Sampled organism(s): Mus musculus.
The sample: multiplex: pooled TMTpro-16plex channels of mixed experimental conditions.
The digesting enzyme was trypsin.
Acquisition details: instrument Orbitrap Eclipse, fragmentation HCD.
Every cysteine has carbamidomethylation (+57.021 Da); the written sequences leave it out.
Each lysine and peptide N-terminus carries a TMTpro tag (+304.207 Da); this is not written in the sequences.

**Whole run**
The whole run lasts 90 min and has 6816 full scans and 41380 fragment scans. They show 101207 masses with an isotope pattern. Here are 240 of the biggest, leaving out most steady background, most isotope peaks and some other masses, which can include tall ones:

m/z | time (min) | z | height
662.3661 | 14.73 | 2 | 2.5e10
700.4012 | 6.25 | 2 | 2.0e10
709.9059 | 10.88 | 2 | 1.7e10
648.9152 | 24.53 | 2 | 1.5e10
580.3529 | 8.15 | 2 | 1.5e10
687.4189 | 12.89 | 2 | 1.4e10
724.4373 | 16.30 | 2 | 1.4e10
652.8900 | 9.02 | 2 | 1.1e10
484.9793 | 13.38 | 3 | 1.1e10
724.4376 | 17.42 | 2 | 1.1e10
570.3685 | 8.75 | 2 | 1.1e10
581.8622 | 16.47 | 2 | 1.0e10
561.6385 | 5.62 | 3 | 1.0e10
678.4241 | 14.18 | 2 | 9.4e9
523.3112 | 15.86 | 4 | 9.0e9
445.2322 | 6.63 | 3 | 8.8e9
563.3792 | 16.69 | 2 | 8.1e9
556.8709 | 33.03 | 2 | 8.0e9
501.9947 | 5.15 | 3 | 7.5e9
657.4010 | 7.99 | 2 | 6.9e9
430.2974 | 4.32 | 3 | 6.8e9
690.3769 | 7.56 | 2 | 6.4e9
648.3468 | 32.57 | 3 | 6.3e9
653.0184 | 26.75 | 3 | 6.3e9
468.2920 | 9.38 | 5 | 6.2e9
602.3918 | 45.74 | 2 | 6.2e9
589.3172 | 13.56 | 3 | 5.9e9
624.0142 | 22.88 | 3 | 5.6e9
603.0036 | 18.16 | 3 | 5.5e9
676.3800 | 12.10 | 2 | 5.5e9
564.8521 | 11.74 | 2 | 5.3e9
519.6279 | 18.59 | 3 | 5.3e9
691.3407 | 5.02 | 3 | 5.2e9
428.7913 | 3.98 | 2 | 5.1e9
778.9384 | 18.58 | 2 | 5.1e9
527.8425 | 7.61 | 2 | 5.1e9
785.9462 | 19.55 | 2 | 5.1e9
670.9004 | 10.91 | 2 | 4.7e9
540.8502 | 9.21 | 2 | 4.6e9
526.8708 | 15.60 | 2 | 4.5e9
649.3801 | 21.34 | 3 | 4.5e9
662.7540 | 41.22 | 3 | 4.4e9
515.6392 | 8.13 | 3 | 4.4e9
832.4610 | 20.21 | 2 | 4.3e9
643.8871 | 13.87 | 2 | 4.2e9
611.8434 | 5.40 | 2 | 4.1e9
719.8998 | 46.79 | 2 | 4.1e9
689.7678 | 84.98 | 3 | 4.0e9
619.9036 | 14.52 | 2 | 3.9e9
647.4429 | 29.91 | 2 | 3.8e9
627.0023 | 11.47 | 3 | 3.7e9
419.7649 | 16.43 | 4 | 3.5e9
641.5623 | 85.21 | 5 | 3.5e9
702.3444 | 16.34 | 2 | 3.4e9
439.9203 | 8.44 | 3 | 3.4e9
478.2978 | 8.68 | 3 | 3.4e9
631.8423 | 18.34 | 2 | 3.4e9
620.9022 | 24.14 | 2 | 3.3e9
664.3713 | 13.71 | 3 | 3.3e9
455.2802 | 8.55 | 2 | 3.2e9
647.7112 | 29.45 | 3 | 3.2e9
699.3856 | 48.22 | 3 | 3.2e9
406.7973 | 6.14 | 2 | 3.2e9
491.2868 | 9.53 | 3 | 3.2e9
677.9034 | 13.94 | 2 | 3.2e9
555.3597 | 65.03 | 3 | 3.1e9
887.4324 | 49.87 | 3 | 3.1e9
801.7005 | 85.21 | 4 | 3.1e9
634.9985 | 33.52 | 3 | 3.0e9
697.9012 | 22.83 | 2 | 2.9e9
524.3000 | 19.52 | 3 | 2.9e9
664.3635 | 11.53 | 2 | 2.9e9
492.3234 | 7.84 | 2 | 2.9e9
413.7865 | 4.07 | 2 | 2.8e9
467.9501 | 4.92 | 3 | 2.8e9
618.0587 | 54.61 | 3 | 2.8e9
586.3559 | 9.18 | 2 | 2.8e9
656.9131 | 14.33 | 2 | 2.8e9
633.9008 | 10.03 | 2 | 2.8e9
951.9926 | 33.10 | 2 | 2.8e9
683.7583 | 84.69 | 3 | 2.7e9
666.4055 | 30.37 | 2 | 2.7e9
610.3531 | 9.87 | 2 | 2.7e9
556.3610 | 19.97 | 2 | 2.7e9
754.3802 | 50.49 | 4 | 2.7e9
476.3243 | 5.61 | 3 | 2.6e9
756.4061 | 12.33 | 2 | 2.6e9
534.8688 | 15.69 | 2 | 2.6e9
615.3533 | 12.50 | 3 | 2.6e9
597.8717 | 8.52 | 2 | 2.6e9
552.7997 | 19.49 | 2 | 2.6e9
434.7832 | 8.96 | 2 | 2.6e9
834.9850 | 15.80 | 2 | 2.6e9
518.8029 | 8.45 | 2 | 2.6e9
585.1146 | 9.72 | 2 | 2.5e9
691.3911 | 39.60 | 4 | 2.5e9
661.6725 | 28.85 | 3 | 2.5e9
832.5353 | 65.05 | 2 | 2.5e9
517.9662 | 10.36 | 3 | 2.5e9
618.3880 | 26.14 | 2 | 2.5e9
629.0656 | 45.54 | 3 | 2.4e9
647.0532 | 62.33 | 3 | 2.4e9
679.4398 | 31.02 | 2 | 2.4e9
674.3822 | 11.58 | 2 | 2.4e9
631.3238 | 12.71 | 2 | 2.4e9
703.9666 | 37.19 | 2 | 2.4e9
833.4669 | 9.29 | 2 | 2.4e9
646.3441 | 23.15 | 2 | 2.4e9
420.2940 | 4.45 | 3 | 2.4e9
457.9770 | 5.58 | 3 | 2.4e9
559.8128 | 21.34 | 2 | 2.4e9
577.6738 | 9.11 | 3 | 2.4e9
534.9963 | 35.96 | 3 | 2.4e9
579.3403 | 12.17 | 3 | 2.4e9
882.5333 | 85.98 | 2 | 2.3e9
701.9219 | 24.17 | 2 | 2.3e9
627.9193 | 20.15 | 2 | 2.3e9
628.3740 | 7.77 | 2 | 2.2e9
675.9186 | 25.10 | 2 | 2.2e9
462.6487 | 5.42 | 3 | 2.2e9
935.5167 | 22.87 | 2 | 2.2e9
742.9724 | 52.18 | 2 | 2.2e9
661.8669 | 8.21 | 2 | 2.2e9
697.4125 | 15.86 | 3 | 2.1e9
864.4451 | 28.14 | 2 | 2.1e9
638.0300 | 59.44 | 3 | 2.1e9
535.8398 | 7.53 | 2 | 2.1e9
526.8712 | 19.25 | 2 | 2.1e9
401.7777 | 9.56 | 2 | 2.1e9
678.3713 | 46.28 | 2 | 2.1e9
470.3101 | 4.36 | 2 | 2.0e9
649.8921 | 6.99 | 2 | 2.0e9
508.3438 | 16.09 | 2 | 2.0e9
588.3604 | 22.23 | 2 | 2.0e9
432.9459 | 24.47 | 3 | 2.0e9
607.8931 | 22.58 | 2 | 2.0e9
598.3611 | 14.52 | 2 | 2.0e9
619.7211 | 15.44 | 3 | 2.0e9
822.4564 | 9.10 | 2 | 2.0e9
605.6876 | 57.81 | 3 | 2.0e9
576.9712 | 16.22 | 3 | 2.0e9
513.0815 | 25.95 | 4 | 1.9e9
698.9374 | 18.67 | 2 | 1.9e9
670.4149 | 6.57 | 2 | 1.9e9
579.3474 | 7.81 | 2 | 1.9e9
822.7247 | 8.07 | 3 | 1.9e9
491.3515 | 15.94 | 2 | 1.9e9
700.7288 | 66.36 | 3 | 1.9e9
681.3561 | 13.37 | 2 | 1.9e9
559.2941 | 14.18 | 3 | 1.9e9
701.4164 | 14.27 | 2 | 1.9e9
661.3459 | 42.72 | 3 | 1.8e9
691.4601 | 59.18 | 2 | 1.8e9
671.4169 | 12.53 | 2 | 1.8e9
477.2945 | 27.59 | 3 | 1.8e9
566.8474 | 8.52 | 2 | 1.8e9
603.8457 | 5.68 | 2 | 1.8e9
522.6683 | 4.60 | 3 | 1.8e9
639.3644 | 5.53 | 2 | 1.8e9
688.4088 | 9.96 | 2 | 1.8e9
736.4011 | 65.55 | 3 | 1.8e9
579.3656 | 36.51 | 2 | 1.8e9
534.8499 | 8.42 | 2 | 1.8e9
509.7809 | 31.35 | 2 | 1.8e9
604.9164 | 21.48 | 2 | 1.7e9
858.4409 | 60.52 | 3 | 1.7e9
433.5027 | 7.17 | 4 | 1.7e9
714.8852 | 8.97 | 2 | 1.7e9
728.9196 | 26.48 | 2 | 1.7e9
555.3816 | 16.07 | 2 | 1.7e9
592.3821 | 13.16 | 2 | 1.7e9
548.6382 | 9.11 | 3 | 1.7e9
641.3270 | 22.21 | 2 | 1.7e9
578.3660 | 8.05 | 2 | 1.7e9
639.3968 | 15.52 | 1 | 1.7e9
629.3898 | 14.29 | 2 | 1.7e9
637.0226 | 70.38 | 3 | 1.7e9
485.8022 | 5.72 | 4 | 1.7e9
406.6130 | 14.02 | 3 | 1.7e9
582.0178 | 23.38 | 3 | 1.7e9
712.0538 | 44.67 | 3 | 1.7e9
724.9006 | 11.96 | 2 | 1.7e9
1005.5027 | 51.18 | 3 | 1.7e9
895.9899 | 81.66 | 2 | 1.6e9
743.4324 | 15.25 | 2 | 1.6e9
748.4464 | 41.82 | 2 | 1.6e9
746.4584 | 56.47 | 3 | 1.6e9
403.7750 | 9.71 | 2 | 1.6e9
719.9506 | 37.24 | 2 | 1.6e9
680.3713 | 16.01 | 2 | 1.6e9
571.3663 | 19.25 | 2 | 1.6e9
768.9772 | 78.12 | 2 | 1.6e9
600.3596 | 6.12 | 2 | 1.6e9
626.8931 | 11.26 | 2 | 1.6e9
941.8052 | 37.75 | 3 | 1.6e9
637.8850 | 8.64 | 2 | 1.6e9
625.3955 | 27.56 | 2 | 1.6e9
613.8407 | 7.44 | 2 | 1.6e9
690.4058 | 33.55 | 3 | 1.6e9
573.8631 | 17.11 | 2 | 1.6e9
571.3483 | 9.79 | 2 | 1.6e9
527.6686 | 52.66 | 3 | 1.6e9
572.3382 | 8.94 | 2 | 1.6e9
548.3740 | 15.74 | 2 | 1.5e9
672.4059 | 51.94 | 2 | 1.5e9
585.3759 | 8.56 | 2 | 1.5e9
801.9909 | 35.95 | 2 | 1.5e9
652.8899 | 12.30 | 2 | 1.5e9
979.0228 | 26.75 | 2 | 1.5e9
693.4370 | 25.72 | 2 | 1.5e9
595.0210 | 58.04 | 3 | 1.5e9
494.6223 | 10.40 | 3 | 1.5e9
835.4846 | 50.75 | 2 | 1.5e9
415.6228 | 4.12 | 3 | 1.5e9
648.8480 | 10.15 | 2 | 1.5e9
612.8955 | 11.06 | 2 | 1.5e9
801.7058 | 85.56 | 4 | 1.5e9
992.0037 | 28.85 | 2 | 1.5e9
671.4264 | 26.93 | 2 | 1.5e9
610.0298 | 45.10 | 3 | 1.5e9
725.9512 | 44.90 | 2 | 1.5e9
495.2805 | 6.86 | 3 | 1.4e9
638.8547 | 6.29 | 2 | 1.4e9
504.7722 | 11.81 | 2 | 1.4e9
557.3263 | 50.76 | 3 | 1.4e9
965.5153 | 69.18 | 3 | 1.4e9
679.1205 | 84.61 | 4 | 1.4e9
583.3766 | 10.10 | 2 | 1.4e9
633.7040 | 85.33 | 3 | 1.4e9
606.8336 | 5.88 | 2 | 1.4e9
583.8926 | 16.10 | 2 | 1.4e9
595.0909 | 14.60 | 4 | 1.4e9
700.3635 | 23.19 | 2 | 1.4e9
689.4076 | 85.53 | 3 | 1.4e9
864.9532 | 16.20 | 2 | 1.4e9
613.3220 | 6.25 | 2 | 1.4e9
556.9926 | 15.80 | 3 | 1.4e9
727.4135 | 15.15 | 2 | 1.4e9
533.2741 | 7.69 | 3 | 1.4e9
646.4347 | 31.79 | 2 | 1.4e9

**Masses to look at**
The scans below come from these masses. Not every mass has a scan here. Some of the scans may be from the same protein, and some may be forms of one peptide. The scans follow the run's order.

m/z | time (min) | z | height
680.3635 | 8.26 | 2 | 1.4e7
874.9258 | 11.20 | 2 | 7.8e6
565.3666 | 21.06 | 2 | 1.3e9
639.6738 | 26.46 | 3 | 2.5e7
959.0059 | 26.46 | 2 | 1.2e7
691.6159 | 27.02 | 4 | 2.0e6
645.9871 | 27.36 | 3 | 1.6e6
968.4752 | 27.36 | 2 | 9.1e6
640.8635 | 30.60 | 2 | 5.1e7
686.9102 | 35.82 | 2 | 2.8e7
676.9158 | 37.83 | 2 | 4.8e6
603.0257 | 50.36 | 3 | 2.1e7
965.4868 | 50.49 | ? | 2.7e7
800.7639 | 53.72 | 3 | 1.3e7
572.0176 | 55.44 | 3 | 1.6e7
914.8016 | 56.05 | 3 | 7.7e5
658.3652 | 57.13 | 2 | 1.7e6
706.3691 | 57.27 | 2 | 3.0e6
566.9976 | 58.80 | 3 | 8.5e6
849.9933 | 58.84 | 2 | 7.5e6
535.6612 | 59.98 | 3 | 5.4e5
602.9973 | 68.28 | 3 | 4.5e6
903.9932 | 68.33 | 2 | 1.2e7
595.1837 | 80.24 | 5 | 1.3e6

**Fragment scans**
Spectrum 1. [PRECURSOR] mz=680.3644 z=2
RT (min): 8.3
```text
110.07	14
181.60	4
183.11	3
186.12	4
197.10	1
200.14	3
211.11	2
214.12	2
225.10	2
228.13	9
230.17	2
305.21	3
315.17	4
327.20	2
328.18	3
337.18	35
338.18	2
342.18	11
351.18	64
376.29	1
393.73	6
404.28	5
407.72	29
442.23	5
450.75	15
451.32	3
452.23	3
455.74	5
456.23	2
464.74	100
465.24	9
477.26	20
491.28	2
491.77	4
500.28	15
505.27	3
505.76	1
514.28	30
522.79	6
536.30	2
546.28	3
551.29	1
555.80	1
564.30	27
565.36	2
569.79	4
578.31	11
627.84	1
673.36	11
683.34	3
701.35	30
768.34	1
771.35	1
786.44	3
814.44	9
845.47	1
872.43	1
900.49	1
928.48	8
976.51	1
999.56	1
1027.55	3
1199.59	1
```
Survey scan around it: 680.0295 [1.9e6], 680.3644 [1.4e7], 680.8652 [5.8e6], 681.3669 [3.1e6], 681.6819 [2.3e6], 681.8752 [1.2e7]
Proposed sequence: GDSHLNVQVS
Probability correct: 99%
Lower-ranked matches: none found
What each peak is: 110.07 (immonium H); 186.12 (internal-NV-CO); 197.10 (internal-SH-CO); 200.14 (internal-LN-CO); 214.12 (internal-NV); 225.10 (internal-SH); 228.13 (internal-LN); 305.21 (whole tag); 315.17 (y3-H2O); 327.20 (internal-LNV); 338.18 (internal-SHL); 342.18 (internal-NVQ); 407.72 (b5²⁺); 442.23 (y8²⁺); 452.23 (internal-SHLN); 455.74 (b6-H2O²⁺); 456.23 (b6-NH3²⁺); 464.74 (b6²⁺); 477.26 (b2); 505.27 (b7-H2O²⁺); 505.76 (b7-NH3²⁺); 514.28 (b7²⁺); 536.30 (a3); 546.28 (y5); 564.30 (b3); 569.79 (b8-NH3²⁺); 578.31 (b8²⁺); 627.84 (b9²⁺); 673.36 (a4); 683.34 (b4-H2O); 701.35 (b4); 786.44 (a5); 814.44 (b5); 900.49 (a6); 928.48 (b6); 999.56 (a7); 1027.55 (b7)

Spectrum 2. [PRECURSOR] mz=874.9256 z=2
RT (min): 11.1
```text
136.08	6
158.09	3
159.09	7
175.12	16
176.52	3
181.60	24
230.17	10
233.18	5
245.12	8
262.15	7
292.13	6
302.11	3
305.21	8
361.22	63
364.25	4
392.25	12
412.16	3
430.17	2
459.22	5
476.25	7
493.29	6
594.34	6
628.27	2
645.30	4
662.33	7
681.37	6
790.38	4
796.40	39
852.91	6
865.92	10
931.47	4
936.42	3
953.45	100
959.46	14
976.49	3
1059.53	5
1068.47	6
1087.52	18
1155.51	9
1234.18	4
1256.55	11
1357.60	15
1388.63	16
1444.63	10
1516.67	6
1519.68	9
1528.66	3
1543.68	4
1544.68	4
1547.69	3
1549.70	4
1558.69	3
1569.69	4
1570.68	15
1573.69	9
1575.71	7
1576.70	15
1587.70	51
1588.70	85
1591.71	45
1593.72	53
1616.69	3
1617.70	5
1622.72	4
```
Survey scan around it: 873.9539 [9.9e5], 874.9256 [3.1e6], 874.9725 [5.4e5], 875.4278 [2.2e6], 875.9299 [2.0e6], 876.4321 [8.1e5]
Proposed sequence: STTSDYQWDVSR
Probability correct: 99%
Lower-ranked matches: none found
What each peak is: 136.08 (immonium Y); 158.09 (y1-NH3); 159.09 (immonium W); 175.12 (y1); 245.12 (y2-NH3); 262.15 (y2); 292.13 (internal-YQ); 302.11 (internal-WD); 305.21 (whole tag); 361.22 (y3); 364.25 (a1); 392.25 (b1); 430.17 (internal-QWD); 459.22 (y4-NH3); 476.25 (y4); 493.29 (b2); 594.34 (b3); 645.30 (y5-NH3); 662.33 (y5); 681.37 (b4); 790.38 (y6); 796.40 (b5); 865.92 (parent-H2O²⁺); 931.47 (a6); 936.42 (y7-NH3); 953.45 (y7); 959.46 (b6); 1059.53 (a7); 1068.47 (y8); 1087.52 (b7); 1155.51 (y9); 1256.55 (y10); 1357.60 (y11); 1388.63 (b9)

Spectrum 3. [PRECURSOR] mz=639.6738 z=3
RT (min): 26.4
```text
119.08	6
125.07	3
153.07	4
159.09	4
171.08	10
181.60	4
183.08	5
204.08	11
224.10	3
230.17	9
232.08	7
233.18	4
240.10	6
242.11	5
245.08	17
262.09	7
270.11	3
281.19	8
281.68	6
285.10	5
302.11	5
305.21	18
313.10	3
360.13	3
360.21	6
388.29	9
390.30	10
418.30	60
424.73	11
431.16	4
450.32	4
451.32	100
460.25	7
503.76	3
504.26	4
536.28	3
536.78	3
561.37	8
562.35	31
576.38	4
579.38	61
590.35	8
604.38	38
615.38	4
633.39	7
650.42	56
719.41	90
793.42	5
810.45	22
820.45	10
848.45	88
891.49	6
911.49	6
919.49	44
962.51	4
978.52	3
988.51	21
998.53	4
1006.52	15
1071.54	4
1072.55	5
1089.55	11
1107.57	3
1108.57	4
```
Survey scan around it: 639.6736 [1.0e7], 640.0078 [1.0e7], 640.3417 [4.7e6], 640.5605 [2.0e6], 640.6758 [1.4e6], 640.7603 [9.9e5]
Proposed sequence: LWDEASTCAQK
Probability correct: 99%
Lower-ranked matches: none found
What each peak is: 159.09 (immonium W); 204.08 (internal-CA-CO); 232.08 (internal-CA); 245.08 (internal-DE); 262.09 (internal-TC); 281.68 (y2-NH3²⁺); 302.11 (internal-WD); 305.21 (whole tag); 360.13 (internal-CAQ); 390.30 (a1); 418.30 (b1); 431.16 (internal-WDE); 451.32 (y1); 561.37 (y2-H2O); 562.35 (y2-NH3); 576.38 (a2); 579.38 (y2); 604.38 (b2); 633.39 (y3-NH3); 650.42 (y3); 719.41 (b3); 793.42 (y4-NH3); 810.45 (y4); 820.45 (a4); 848.45 (b4); 891.49 (a5); 911.49 (y5); 919.49 (b5); 978.52 (a6); 988.51 (b6-H2O); 998.53 (y6); 1006.52 (b6); 1089.55 (b7-H2O); 1107.57 (b7); 1108.57 (b7+i)

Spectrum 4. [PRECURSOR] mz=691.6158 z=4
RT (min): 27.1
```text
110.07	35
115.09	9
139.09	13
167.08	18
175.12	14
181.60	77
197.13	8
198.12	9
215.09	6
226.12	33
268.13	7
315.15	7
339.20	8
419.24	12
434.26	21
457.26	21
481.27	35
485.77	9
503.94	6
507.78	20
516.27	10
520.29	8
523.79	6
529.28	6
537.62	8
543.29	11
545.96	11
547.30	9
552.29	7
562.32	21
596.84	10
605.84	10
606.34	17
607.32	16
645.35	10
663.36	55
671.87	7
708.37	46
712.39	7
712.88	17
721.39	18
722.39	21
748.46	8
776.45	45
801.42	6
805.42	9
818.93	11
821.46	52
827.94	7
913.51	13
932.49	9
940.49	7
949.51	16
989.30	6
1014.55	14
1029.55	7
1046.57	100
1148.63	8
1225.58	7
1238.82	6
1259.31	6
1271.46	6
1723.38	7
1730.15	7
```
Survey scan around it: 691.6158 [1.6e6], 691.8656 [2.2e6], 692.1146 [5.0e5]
Proposed sequence: EQTLHTPVM[Oxidation]MQTPQLTSTIMR
Probability correct: 45%
Lower-ranked matches: EQTLHTPVMM[Oxidation]QTPQLTSTIMR (40%)
What each peak is (top candidate): 110.07 (immonium H); 175.12 (y1); 197.13 (internal-PV); 198.12 (internal-PQ-CO); 226.12 (internal-PQ); 339.20 (internal-PQL); 419.24 (y3); 434.26 (b1); 457.26 (b5²⁺); 507.78 (b6²⁺); 520.29 (y4); 523.79 (y9²⁺); 547.30 (b7-H2O²⁺); 562.32 (b2); 596.84 (b8-H2O²⁺); 605.84 (b8²⁺); 607.32 (y5); 645.35 (b3-H2O); 663.36 (b3); 708.37 (y6); 748.46 (a4); 776.45 (b4); 821.46 (y7); 913.51 (b5); 932.49 (y8-NH3); 949.51 (y8); 1014.55 (b6); 1029.55 (y9-NH3); 1046.57 (y9)

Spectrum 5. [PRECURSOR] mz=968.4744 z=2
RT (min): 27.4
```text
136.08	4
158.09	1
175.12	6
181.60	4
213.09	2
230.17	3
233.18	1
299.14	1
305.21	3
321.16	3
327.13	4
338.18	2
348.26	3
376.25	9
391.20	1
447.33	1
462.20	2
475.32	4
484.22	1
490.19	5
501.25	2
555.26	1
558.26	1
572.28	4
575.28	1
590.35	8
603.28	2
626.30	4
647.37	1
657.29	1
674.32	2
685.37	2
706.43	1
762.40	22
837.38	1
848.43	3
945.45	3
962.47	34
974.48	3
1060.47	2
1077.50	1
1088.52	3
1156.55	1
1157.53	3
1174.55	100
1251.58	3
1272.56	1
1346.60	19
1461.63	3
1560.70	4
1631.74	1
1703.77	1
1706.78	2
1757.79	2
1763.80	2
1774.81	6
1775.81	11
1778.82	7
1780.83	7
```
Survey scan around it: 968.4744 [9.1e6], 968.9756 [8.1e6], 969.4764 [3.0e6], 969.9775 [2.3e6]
Proposed sequence: AVDGDPDNYIAYYR
Probability correct: 99%
Lower-ranked matches: none found
What each peak is: 136.08 (immonium Y); 158.09 (y1-NH3); 175.12 (y1); 213.09 (internal-DP); 305.21 (whole tag); 321.16 (y2-NH3); 327.13 (internal-PDN); 338.18 (y2); 348.26 (a1); 376.25 (b1); 391.20 (internal-NYI); 447.33 (a2); 475.32 (b2); 484.22 (y3-NH3); 490.19 (internal-PDNY); 501.25 (y3); 555.26 (y4-NH3); 572.28 (y4); 590.35 (b3); 603.28 (internal-PDNYI); 647.37 (b4); 674.32 (internal-PDNYIA); 685.37 (y5); 762.40 (b5); 848.43 (y6); 945.45 (y7-NH3); 962.47 (y7); 974.48 (b7); 1060.47 (y8-NH3); 1077.50 (y8); 1088.52 (b8); 1156.55 (y9-H2O); 1157.53 (y9-NH3); 1174.55 (y9); 1251.58 (b9); 1272.56 (y10-NH3); 1346.60 (y11); 1461.63 (y12); 1560.70 (y13)

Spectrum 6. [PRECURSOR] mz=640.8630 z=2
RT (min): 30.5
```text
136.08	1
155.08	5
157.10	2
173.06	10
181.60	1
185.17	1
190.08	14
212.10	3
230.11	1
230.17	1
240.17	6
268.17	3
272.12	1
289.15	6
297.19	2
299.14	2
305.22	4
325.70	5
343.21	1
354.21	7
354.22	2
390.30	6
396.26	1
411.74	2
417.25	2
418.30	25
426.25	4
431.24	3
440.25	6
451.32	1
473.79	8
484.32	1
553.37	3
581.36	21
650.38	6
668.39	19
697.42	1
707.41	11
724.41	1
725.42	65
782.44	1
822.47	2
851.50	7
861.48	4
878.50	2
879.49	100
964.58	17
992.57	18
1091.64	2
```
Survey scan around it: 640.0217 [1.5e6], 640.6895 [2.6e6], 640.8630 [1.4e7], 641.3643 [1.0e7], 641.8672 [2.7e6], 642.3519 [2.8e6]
Proposed sequence: LYSGPGIVGN
Probability correct: 99%
Lower-ranked matches: none found
What each peak is: 136.08 (immonium Y); 155.08 (internal-GP); 157.10 (internal-VG); 173.06 (y2-NH3); 190.08 (y2); 212.10 (internal-GPG); 268.17 (internal-PGI); 272.12 (y3-NH3); 289.15 (y3); 299.14 (internal-SGPG); 305.22 (whole tag); 390.30 (a1); 418.30 (b1); 553.37 (a2); 581.36 (b2); 650.38 (b3-H2O); 668.39 (b3); 697.42 (a4); 707.41 (b4-H2O); 725.42 (b4); 822.47 (b5); 851.50 (a6); 861.48 (b6-H2O); 879.49 (b6); 964.58 (a7); 992.57 (b7); 1091.64 (b8)

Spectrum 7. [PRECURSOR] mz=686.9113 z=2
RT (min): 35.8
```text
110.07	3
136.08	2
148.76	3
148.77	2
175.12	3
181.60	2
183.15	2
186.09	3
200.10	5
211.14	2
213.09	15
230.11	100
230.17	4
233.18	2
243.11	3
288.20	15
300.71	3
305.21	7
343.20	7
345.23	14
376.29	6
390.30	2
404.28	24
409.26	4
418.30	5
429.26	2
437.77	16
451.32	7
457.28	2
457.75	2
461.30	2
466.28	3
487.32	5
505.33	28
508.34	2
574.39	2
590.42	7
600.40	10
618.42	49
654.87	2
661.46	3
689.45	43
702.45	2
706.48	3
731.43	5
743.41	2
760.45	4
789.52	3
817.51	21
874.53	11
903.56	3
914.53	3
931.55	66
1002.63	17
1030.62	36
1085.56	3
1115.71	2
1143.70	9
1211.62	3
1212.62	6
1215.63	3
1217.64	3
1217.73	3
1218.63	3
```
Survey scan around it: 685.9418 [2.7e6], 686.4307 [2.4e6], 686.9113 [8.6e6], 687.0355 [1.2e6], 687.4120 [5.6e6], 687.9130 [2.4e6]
Proposed sequence: VTIAQGGVLPN
Probability correct: 99%
Lower-ranked matches: none found
What each peak is: 183.15 (internal-LP-CO); 186.09 (internal-QG); 200.10 (internal-AQ); 211.14 (internal-LP); 213.09 (y2-NH3); 230.11 (y2); 243.11 (internal-QGG); 305.21 (whole tag); 343.20 (y3); 376.29 (a1); 404.28 (b1); 487.32 (b2-H2O); 505.33 (b2); 590.42 (a3); 600.40 (b3-H2O); 618.42 (b3); 661.46 (a4); 689.45 (b4); 789.52 (a5); 817.51 (b5); 874.53 (b6); 903.56 (a7); 914.53 (b7-NH3); 931.55 (b7); 1002.63 (a8); 1030.62 (b8); 1115.71 (a9); 1143.70 (b9)

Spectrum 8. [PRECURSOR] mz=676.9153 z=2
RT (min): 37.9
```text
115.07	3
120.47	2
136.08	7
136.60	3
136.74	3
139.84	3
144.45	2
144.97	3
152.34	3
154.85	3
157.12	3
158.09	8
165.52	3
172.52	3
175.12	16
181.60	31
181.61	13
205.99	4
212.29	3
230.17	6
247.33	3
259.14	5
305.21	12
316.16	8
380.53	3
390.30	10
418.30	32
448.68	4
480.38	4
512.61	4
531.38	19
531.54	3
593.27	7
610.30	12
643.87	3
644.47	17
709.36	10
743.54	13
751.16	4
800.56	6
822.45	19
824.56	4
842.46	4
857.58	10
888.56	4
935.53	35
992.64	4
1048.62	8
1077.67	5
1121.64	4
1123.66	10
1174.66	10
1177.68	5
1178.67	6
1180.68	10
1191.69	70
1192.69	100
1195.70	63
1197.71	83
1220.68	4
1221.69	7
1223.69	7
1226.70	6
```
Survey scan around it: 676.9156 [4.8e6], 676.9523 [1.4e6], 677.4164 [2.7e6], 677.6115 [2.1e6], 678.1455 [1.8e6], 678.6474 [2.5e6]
Proposed sequence: LILVGGYGTR
Probability correct: 99%
Lower-ranked matches: none found
What each peak is: 136.08 (immonium Y); 158.09 (y1-NH3); 175.12 (y1); 259.14 (y2-NH3); 305.21 (whole tag); 316.16 (y3-NH3); 390.30 (a1); 418.30 (b1); 531.38 (b2); 593.27 (y6-NH3); 610.30 (y6); 644.47 (b3); 709.36 (y7); 743.54 (b4); 800.56 (b5); 822.45 (y8); 857.58 (b6); 935.53 (y9); 1077.67 (b8)

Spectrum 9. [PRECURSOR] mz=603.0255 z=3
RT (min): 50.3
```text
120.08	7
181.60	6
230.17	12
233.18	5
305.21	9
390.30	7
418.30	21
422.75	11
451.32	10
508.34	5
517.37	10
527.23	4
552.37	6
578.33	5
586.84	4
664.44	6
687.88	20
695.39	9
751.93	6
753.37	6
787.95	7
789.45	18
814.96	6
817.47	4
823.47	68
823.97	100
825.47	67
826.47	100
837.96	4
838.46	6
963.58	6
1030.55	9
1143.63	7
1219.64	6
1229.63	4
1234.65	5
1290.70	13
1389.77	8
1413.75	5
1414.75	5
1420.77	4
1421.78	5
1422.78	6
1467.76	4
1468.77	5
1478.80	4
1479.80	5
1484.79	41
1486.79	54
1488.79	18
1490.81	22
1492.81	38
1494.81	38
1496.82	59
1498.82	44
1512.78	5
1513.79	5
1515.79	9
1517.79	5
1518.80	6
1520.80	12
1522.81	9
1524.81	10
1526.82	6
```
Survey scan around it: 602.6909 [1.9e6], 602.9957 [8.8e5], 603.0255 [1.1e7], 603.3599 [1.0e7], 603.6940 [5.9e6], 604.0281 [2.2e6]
Proposed sequence: LDM[Oxidation]HRGLGRK
Probability correct: 85%
Lower-ranked matches: none found
What each peak is: 305.21 (whole tag); 390.30 (a1); 418.30 (b1); 451.32 (y1); 664.44 (y3); 695.39 (y9²⁺); 1030.55 (b6); 1143.63 (b7); 1389.77 (y9)

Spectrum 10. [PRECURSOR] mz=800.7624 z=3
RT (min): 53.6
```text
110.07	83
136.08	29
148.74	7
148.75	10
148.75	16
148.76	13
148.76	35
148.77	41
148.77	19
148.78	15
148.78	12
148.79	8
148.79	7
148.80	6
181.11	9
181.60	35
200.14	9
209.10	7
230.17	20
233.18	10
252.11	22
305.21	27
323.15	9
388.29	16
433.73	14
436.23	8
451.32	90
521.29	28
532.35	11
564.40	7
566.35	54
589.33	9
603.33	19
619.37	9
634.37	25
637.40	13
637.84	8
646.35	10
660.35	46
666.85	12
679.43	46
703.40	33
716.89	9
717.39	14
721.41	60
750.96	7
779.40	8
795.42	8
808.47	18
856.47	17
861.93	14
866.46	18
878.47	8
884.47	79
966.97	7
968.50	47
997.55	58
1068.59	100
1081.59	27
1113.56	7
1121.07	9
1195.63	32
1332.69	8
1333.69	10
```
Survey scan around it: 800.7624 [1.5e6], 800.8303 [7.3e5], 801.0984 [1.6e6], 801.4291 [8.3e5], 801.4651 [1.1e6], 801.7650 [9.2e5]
Proposed sequence: SELSYLAHNLCEIDK
Probability correct: 99%
Lower-ranked matches: none found
What each peak is: 110.07 (immonium H); 136.08 (immonium Y); 181.11 (internal-AH-CO); 209.10 (internal-AH); 252.11 (internal-HN); 305.21 (whole tag); 323.15 (internal-AHN); 436.23 (internal-LAHN); 451.32 (y1); 521.29 (b2); 566.35 (y2); 603.33 (b8²⁺); 634.37 (b3); 660.35 (b9²⁺); 666.85 (y8²⁺); 679.43 (y3); 703.40 (b4-H2O); 716.89 (b10²⁺); 717.39 (b10²⁺+i); 721.41 (b4); 808.47 (y4); 856.47 (a5); 866.46 (b5-H2O); 884.47 (b5); 966.97 (b14-NH3²⁺); 968.50 (y5); 997.55 (b6); 1068.59 (b7); 1081.59 (y6); 1195.63 (y7); 1332.69 (y8); 1333.69 (y8+i)

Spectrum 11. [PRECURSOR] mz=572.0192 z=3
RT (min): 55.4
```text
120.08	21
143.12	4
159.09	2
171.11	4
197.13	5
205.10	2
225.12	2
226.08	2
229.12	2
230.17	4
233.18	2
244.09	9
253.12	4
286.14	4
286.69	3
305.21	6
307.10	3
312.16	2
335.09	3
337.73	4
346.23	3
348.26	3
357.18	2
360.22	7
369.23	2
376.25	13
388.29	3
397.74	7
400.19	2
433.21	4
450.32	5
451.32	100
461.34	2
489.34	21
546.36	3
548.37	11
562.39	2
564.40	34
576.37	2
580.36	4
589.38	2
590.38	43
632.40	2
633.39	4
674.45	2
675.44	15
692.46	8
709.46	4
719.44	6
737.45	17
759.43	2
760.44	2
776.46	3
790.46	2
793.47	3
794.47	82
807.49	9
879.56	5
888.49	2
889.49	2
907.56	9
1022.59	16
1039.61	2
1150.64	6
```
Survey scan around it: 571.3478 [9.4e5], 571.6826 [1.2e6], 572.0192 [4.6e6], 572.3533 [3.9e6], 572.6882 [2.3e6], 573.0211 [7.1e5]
Proposed sequence: ALTFGLDQLK
Probability correct: 70%
Lower-ranked matches: ALTFGLDQIK (25%)
What each peak is (top candidate): 120.08 (immonium F); 143.12 (internal-GL-CO); 171.11 (internal-GL); 205.10 (internal-FG); 229.12 (internal-LD); 244.09 (internal-DQ); 286.14 (internal-GLD); 305.21 (whole tag); 348.26 (a1); 357.18 (internal-LDQ); 376.25 (b1); 433.21 (internal-FGLD); 451.32 (y1); 461.34 (a2); 489.34 (b2); 562.39 (a3); 564.40 (y2); 590.38 (b3); 674.45 (y3-H2O); 675.44 (y3-NH3); 692.46 (y3); 709.46 (a4); 719.44 (b4-H2O); 737.45 (b4); 776.46 (b5-H2O); 790.46 (y4-NH3); 794.47 (b5); 807.49 (y4); 879.56 (a6); 907.56 (b6); 1022.59 (b7); 1150.64 (b8)

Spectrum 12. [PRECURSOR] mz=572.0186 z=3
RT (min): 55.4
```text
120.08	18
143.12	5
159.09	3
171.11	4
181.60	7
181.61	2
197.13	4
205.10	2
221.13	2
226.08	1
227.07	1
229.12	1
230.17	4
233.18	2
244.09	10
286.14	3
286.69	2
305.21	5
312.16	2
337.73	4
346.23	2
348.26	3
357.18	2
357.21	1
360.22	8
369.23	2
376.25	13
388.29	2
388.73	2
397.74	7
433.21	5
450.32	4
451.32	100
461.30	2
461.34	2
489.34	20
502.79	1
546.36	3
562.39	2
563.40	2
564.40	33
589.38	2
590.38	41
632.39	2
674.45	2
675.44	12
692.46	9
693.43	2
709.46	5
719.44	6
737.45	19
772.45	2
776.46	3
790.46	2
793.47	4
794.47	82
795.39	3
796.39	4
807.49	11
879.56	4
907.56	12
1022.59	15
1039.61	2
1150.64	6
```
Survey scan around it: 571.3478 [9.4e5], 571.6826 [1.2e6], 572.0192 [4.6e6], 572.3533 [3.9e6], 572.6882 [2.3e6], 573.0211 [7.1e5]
Proposed sequence: ALTFGLDQLK
Probability correct: 70%
Lower-ranked matches: ALTFGLDQIK (25%)
What each peak is (top candidate): 120.08 (immonium F); 143.12 (internal-GL-CO); 171.11 (internal-GL); 205.10 (internal-FG); 229.12 (internal-LD); 244.09 (internal-DQ); 286.14 (internal-GLD); 305.21 (whole tag); 348.26 (a1); 357.18 (internal-LDQ); 376.25 (b1); 433.21 (internal-FGLD); 451.32 (y1); 461.34 (a2); 489.34 (b2); 562.39 (a3); 564.40 (y2); 590.38 (b3); 674.45 (y3-H2O); 675.44 (y3-NH3); 692.46 (y3); 709.46 (a4); 719.44 (b4-H2O); 737.45 (b4); 776.46 (b5-H2O); 790.46 (y4-NH3); 794.47 (b5); 807.49 (y4); 879.56 (a6); 907.56 (b6); 1022.59 (b7); 1150.64 (b8)

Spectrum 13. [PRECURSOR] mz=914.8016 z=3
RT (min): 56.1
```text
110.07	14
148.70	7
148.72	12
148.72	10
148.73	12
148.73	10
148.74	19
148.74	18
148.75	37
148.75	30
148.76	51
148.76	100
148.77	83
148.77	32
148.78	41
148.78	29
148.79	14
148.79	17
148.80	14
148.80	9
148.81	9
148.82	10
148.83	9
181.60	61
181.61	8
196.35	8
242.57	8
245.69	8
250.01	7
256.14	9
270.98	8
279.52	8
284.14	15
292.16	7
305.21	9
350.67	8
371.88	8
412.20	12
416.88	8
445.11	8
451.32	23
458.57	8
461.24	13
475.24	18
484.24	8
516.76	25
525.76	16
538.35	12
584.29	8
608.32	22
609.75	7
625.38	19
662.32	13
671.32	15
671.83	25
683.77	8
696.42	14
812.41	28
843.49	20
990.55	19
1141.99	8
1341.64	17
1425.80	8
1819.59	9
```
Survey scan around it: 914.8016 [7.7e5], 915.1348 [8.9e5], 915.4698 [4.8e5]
Proposed sequence: STDFGHTYQPWQFFASSK
Probability correct: 99%
Lower-ranked matches: none found
What each peak is: 110.07 (immonium H); 305.21 (whole tag); 412.20 (internal-QPW); 451.32 (y1); 475.24 (b6²⁺); 516.76 (b7-H2O²⁺); 525.76 (b7²⁺); 538.35 (y2); 608.32 (b3); 625.38 (y3); 662.32 (b9-H2O²⁺); 671.32 (b9²⁺); 671.83 (b9²⁺+i); 696.42 (y4); 812.41 (b5); 843.49 (y5); 990.55 (y6); 1341.64 (b9)

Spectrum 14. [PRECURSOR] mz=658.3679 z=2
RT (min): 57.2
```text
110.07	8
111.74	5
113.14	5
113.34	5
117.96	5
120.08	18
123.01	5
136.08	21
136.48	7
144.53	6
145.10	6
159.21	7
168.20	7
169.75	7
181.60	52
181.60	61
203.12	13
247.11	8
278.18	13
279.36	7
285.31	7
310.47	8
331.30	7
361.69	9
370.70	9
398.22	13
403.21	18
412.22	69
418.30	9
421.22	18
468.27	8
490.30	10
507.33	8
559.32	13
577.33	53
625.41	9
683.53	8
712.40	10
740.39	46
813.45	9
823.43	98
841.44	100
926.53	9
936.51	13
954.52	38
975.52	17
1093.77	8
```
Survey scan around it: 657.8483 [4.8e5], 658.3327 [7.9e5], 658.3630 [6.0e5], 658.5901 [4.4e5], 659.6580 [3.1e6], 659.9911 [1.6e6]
Proposed sequence: unknown

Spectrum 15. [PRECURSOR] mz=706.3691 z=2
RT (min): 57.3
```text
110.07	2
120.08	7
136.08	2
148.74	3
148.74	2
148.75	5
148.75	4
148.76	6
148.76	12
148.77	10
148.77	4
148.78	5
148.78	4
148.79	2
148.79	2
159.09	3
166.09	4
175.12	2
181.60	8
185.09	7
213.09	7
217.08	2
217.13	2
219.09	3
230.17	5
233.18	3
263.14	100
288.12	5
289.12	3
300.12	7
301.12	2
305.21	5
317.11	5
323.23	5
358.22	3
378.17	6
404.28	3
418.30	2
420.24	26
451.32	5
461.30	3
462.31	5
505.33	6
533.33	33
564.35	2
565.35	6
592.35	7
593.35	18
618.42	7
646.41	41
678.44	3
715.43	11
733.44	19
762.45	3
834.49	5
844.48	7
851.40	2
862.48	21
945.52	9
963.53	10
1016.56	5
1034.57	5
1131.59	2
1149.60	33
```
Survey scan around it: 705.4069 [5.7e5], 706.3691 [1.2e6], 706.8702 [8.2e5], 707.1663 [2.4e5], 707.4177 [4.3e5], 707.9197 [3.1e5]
Proposed sequence: DLLSETADPF
Probability correct: 99%
Lower-ranked matches: none found
What each peak is: 120.08 (immonium F); 166.09 (y1); 185.09 (internal-DP-CO); 213.09 (internal-DP); 217.08 (internal-SE); 263.14 (y2); 288.12 (internal-TAD); 305.21 (whole tag); 378.17 (y3); 420.24 (b1); 505.33 (a2); 533.33 (b2); 618.42 (a3); 646.41 (b3); 715.43 (b4-H2O); 733.44 (b4); 834.49 (a5); 844.48 (b5-H2O); 862.48 (b5); 945.52 (b6-H2O); 963.53 (b6); 1016.56 (b7-H2O); 1034.57 (b7); 1131.59 (b8-H2O); 1149.60 (b8)

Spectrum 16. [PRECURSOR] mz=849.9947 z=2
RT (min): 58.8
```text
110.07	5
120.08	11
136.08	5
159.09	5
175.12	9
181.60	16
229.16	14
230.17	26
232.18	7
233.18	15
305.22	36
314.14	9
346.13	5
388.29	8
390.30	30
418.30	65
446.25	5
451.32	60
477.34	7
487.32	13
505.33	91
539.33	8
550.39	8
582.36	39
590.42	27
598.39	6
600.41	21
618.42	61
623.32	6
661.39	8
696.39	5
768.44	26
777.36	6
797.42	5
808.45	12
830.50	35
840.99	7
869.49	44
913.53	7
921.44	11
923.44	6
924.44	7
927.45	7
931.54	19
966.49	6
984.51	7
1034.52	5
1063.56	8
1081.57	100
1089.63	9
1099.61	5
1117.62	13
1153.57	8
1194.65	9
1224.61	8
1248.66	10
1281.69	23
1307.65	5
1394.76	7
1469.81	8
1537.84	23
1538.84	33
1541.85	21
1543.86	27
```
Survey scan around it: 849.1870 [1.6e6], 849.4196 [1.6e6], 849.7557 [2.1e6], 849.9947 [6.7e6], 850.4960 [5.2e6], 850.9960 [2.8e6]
Proposed sequence: LSLPDTWMK
Probability correct: 99%
Lower-ranked matches: none found
What each peak is: 159.09 (immonium W); 305.22 (whole tag); 314.14 (internal-PDT); 390.30 (a1); 418.30 (b1); 451.32 (y1); 477.34 (a2); 487.32 (b2-H2O); 505.33 (b2); 582.36 (y2); 590.42 (a3); 600.41 (b3-H2O); 618.42 (b3); 768.44 (y3); 830.50 (b5); 840.99 (parent-H2O²⁺); 869.49 (y4); 913.53 (b6-H2O); 931.54 (b6); 984.51 (y5); 1063.56 (y6-H2O); 1081.57 (y6); 1089.63 (a7); 1099.61 (b7-H2O); 1117.62 (b7); 1194.65 (y7); 1248.66 (b8); 1281.69 (y8)

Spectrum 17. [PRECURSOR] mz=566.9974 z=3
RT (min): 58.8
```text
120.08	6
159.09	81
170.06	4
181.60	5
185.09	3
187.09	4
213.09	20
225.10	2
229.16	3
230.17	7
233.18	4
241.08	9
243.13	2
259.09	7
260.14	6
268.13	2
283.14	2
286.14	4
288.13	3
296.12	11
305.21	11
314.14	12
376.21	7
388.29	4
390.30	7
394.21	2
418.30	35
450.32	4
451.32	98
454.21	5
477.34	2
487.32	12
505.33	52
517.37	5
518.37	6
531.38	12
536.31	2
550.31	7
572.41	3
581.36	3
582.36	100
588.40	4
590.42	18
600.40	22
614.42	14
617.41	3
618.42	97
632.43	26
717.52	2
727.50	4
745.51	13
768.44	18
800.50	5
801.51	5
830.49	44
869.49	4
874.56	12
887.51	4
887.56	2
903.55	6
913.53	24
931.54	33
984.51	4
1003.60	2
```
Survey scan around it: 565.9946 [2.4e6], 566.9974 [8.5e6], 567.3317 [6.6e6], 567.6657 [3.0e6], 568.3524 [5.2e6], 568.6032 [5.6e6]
Same neutral mass as scan 16, in a different charge state and at about the same time. Recurring here: scan 16's b3, b5, b6, y1, y2, y3, y4 and y5.
Proposed sequence: LSLPDTWMK
Probability correct: 99%
Lower-ranked matches: none found
What each peak is: 159.09 (immonium W); 185.09 (internal-PD-CO); 213.09 (internal-PD); 260.14 (internal-TW-CO); 288.13 (internal-TW); 296.12 (internal-PDT-H2O); 305.21 (whole tag); 314.14 (internal-PDT); 376.21 (y3-NH3²⁺); 390.30 (a1); 418.30 (b1); 451.32 (y1); 477.34 (a2); 487.32 (b2-H2O); 505.33 (b2); 582.36 (y2); 590.42 (a3); 600.40 (b3-H2O); 618.42 (b3); 768.44 (y3); 830.49 (b5); 869.49 (y4); 903.55 (a6); 913.53 (b6-H2O); 931.54 (b6); 984.51 (y5)

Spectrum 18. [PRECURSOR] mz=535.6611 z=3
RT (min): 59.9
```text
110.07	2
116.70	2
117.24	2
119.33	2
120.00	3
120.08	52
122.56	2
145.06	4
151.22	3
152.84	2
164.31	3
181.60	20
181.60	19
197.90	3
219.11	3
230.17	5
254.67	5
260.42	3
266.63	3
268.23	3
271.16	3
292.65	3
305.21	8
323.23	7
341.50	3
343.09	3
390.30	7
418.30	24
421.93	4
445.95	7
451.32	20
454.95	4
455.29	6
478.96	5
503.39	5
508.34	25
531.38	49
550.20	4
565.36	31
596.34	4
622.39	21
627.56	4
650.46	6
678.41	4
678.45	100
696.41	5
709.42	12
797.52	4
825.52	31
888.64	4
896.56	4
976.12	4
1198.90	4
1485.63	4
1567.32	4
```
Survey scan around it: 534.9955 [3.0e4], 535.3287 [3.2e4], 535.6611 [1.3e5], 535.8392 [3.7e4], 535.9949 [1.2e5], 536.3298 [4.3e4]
Proposed sequence: LLFFASGGGK
Probability correct: 99%
Lower-ranked matches: none found
What each peak is: 120.08 (immonium F); 145.06 (internal-SG); 219.11 (internal-FA); 254.67 (y2²⁺); 305.21 (whole tag); 390.30 (a1); 418.30 (b1); 451.32 (y1); 503.39 (a2); 508.34 (y2); 531.38 (b2); 565.36 (y3); 622.39 (y4); 650.46 (a3); 678.45 (b3); 709.42 (y5); 797.52 (a4); 825.52 (b4); 896.56 (b5)

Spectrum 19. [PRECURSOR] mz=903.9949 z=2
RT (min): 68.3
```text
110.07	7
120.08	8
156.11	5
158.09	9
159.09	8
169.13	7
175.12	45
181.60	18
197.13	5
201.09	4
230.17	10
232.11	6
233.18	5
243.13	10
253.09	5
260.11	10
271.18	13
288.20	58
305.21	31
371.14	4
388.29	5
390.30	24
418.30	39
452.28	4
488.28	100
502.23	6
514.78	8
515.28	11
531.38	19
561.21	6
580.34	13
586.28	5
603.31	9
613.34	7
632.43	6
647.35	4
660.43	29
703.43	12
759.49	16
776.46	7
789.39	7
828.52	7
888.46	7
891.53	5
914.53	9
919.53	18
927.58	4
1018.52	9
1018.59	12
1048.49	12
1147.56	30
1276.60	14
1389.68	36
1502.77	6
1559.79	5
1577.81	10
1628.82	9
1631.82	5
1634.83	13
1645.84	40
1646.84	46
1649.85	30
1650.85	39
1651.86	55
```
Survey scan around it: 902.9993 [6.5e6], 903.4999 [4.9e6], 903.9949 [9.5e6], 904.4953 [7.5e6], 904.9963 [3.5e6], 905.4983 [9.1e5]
Proposed sequence: ILEVCVWDAELR
Probability correct: 99%
Lower-ranked matches: none found
What each peak is: 158.09 (y1-NH3); 159.09 (immonium W); 175.12 (y1); 201.09 (internal-AE); 232.11 (internal-VC-CO); 243.13 (internal-LE); 260.11 (internal-VC); 271.18 (y2-NH3); 288.20 (y2); 305.21 (whole tag); 390.30 (a1); 418.30 (b1); 488.28 (y4); 502.23 (internal-LEVC); 531.38 (b2); 561.21 (internal-CVWD); 586.28 (y5-NH3); 603.31 (y5); 632.43 (a3); 660.43 (b3); 759.49 (b4); 789.39 (y6); 888.46 (y7); 891.53 (a5); 919.53 (b5); 1018.59 (b6); 1048.49 (y8); 1147.56 (y9); 1276.60 (y10); 1389.68 (y11)

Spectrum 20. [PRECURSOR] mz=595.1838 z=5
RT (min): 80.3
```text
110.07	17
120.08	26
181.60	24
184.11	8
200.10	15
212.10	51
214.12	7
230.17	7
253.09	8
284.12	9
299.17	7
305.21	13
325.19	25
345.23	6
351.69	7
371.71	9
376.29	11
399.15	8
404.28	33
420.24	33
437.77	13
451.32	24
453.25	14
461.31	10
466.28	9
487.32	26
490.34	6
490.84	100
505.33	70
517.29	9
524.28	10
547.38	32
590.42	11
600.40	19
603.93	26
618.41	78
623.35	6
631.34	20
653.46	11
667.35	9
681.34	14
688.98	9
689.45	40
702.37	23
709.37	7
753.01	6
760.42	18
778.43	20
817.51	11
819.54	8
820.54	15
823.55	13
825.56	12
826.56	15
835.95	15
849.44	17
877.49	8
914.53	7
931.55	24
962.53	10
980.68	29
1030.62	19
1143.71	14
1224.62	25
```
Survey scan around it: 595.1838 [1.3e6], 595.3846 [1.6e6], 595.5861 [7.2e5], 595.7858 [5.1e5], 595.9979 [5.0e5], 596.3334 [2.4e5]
Relative to scan 7, this peptide measures about 1599.07 Da heavier. Shared peaks include scan 7's b1, b2, b3, b4, b5, b7, b8 and b9.
Proposed sequence: VTIAQGGVLPNIQAVLLPKK
Probability correct: 99%
Lower-ranked matches: none found
What each peak is: 184.11 (internal-PN-CO); 200.10 (internal-AQ); 212.10 (internal-PN); 214.12 (internal-GGV); 299.17 (internal-QAV); 305.21 (whole tag); 325.19 (internal-LPN); 376.29 (a1); 404.28 (b1); 451.32 (y1); 453.25 (internal-PNIQ); 487.32 (b2-H2O); 490.84 (y3²⁺); 505.33 (b2); 524.28 (internal-PNIQA); 547.38 (y4²⁺); 590.42 (a3); 600.40 (b3-H2O); 603.93 (y5²⁺); 618.41 (b3); 623.35 (internal-PNIQAV); 653.46 (y6²⁺); 688.98 (y7²⁺); 689.45 (b4); 753.01 (y8²⁺); 817.51 (b5); 914.53 (b7-NH3); 931.55 (b7); 980.68 (y3); 1030.62 (b8); 1143.71 (b9)

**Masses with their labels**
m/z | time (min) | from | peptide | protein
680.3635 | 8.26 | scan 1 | GDSHLNVQVS | Mtdh
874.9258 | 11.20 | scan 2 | STTSDYQWDVSR | Mtdh
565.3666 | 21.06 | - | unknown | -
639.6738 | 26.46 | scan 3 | LWDEASTCAQK | Cdc23
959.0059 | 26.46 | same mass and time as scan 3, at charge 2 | LWDEASTCAQK | Cdc23
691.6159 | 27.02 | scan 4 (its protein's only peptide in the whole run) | EQTLHTPVM[Oxidation]MQTPQLTSTIMR (site uncertain) | Stag2 (rests on one peptide)
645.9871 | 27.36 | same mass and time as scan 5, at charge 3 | AVDGDPDNYIAYYR | Dnajc3
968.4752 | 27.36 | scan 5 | AVDGDPDNYIAYYR | Dnajc3
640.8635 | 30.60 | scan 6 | LYSGPGIVGN | Gmppb
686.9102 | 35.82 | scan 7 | VTIAQGGVLPN | H2ax (or a close relative)
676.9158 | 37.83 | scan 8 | LILVGGYGTR | Gmppb
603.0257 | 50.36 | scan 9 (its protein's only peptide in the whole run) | LDM[Oxidation]HRGLGRK | Malt1 (rests on one peptide)
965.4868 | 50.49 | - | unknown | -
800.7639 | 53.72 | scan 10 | SELSYLAHNLCEIDK | Cdc23
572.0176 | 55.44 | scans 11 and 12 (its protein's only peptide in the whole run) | ALTFGLDQLK (I or L uncertain) | Stag2 (or a close relative) (rests on one peptide)
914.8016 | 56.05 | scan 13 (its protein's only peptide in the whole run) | STDFGHTYQPWQFFASSK | Lama5 (rests on one peptide)
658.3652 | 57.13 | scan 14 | unknown | -
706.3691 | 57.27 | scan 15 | DLLSETADPF | Gmppb
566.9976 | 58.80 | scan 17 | LSLPDTWMK | Cdc23
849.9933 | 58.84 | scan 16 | LSLPDTWMK | Cdc23
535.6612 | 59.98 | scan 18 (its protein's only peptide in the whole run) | LLFFASGGGK | Ncln (rests on one peptide)
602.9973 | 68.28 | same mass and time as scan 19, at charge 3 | ILEVCVWDAELR | Dnajc3
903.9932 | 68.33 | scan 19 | ILEVCVWDAELR | Dnajc3
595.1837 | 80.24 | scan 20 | VTIAQGGVLPNIQAVLLPKK | H2ax (or a close relative)

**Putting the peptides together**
- Scans 1 and 2: 2 peptides of Protein LYRIC (Mtdh, Q80WJ7). These scans cover residues 248-257 and 356-367 of its 579 residues.
- Scans 3, 10, 16 and 17: 3 peptides of Cell division cycle protein 23 homolog (Cdc23, Q8BGZ4). These scans cover residues 222-230, 314-328 and 525-535 of its 597 residues.
- Scans 4, 11 and 12: 2 peptides of Cohesin subunit SA-2 (Stag2, O35638). These scans cover residues 956-965 and 1107-1127 of its 1231 residues. 1 of the peptides could also come from a close relative.
- Scans 5 and 19: 2 peptides of DnaJ homolog subfamily C member 3 (Dnajc3, Q91YW3). These scans cover residues 63-76 and 180-191 of its 504 residues.
- Scans 6, 8 and 15: 3 peptides of Mannose-1-phosphate guanylyltransferase catalytic subunit beta (Gmppb, Q8BTZ7). These scans cover residues 4-13, 95-104 and 244-253 of its 360 residues.
- Scans 7 and 20: 2 peptides of Histone H2AX (H2ax, P27661). These scans cover residues 101-120 of its 143 residues. Each could also come from a close relative.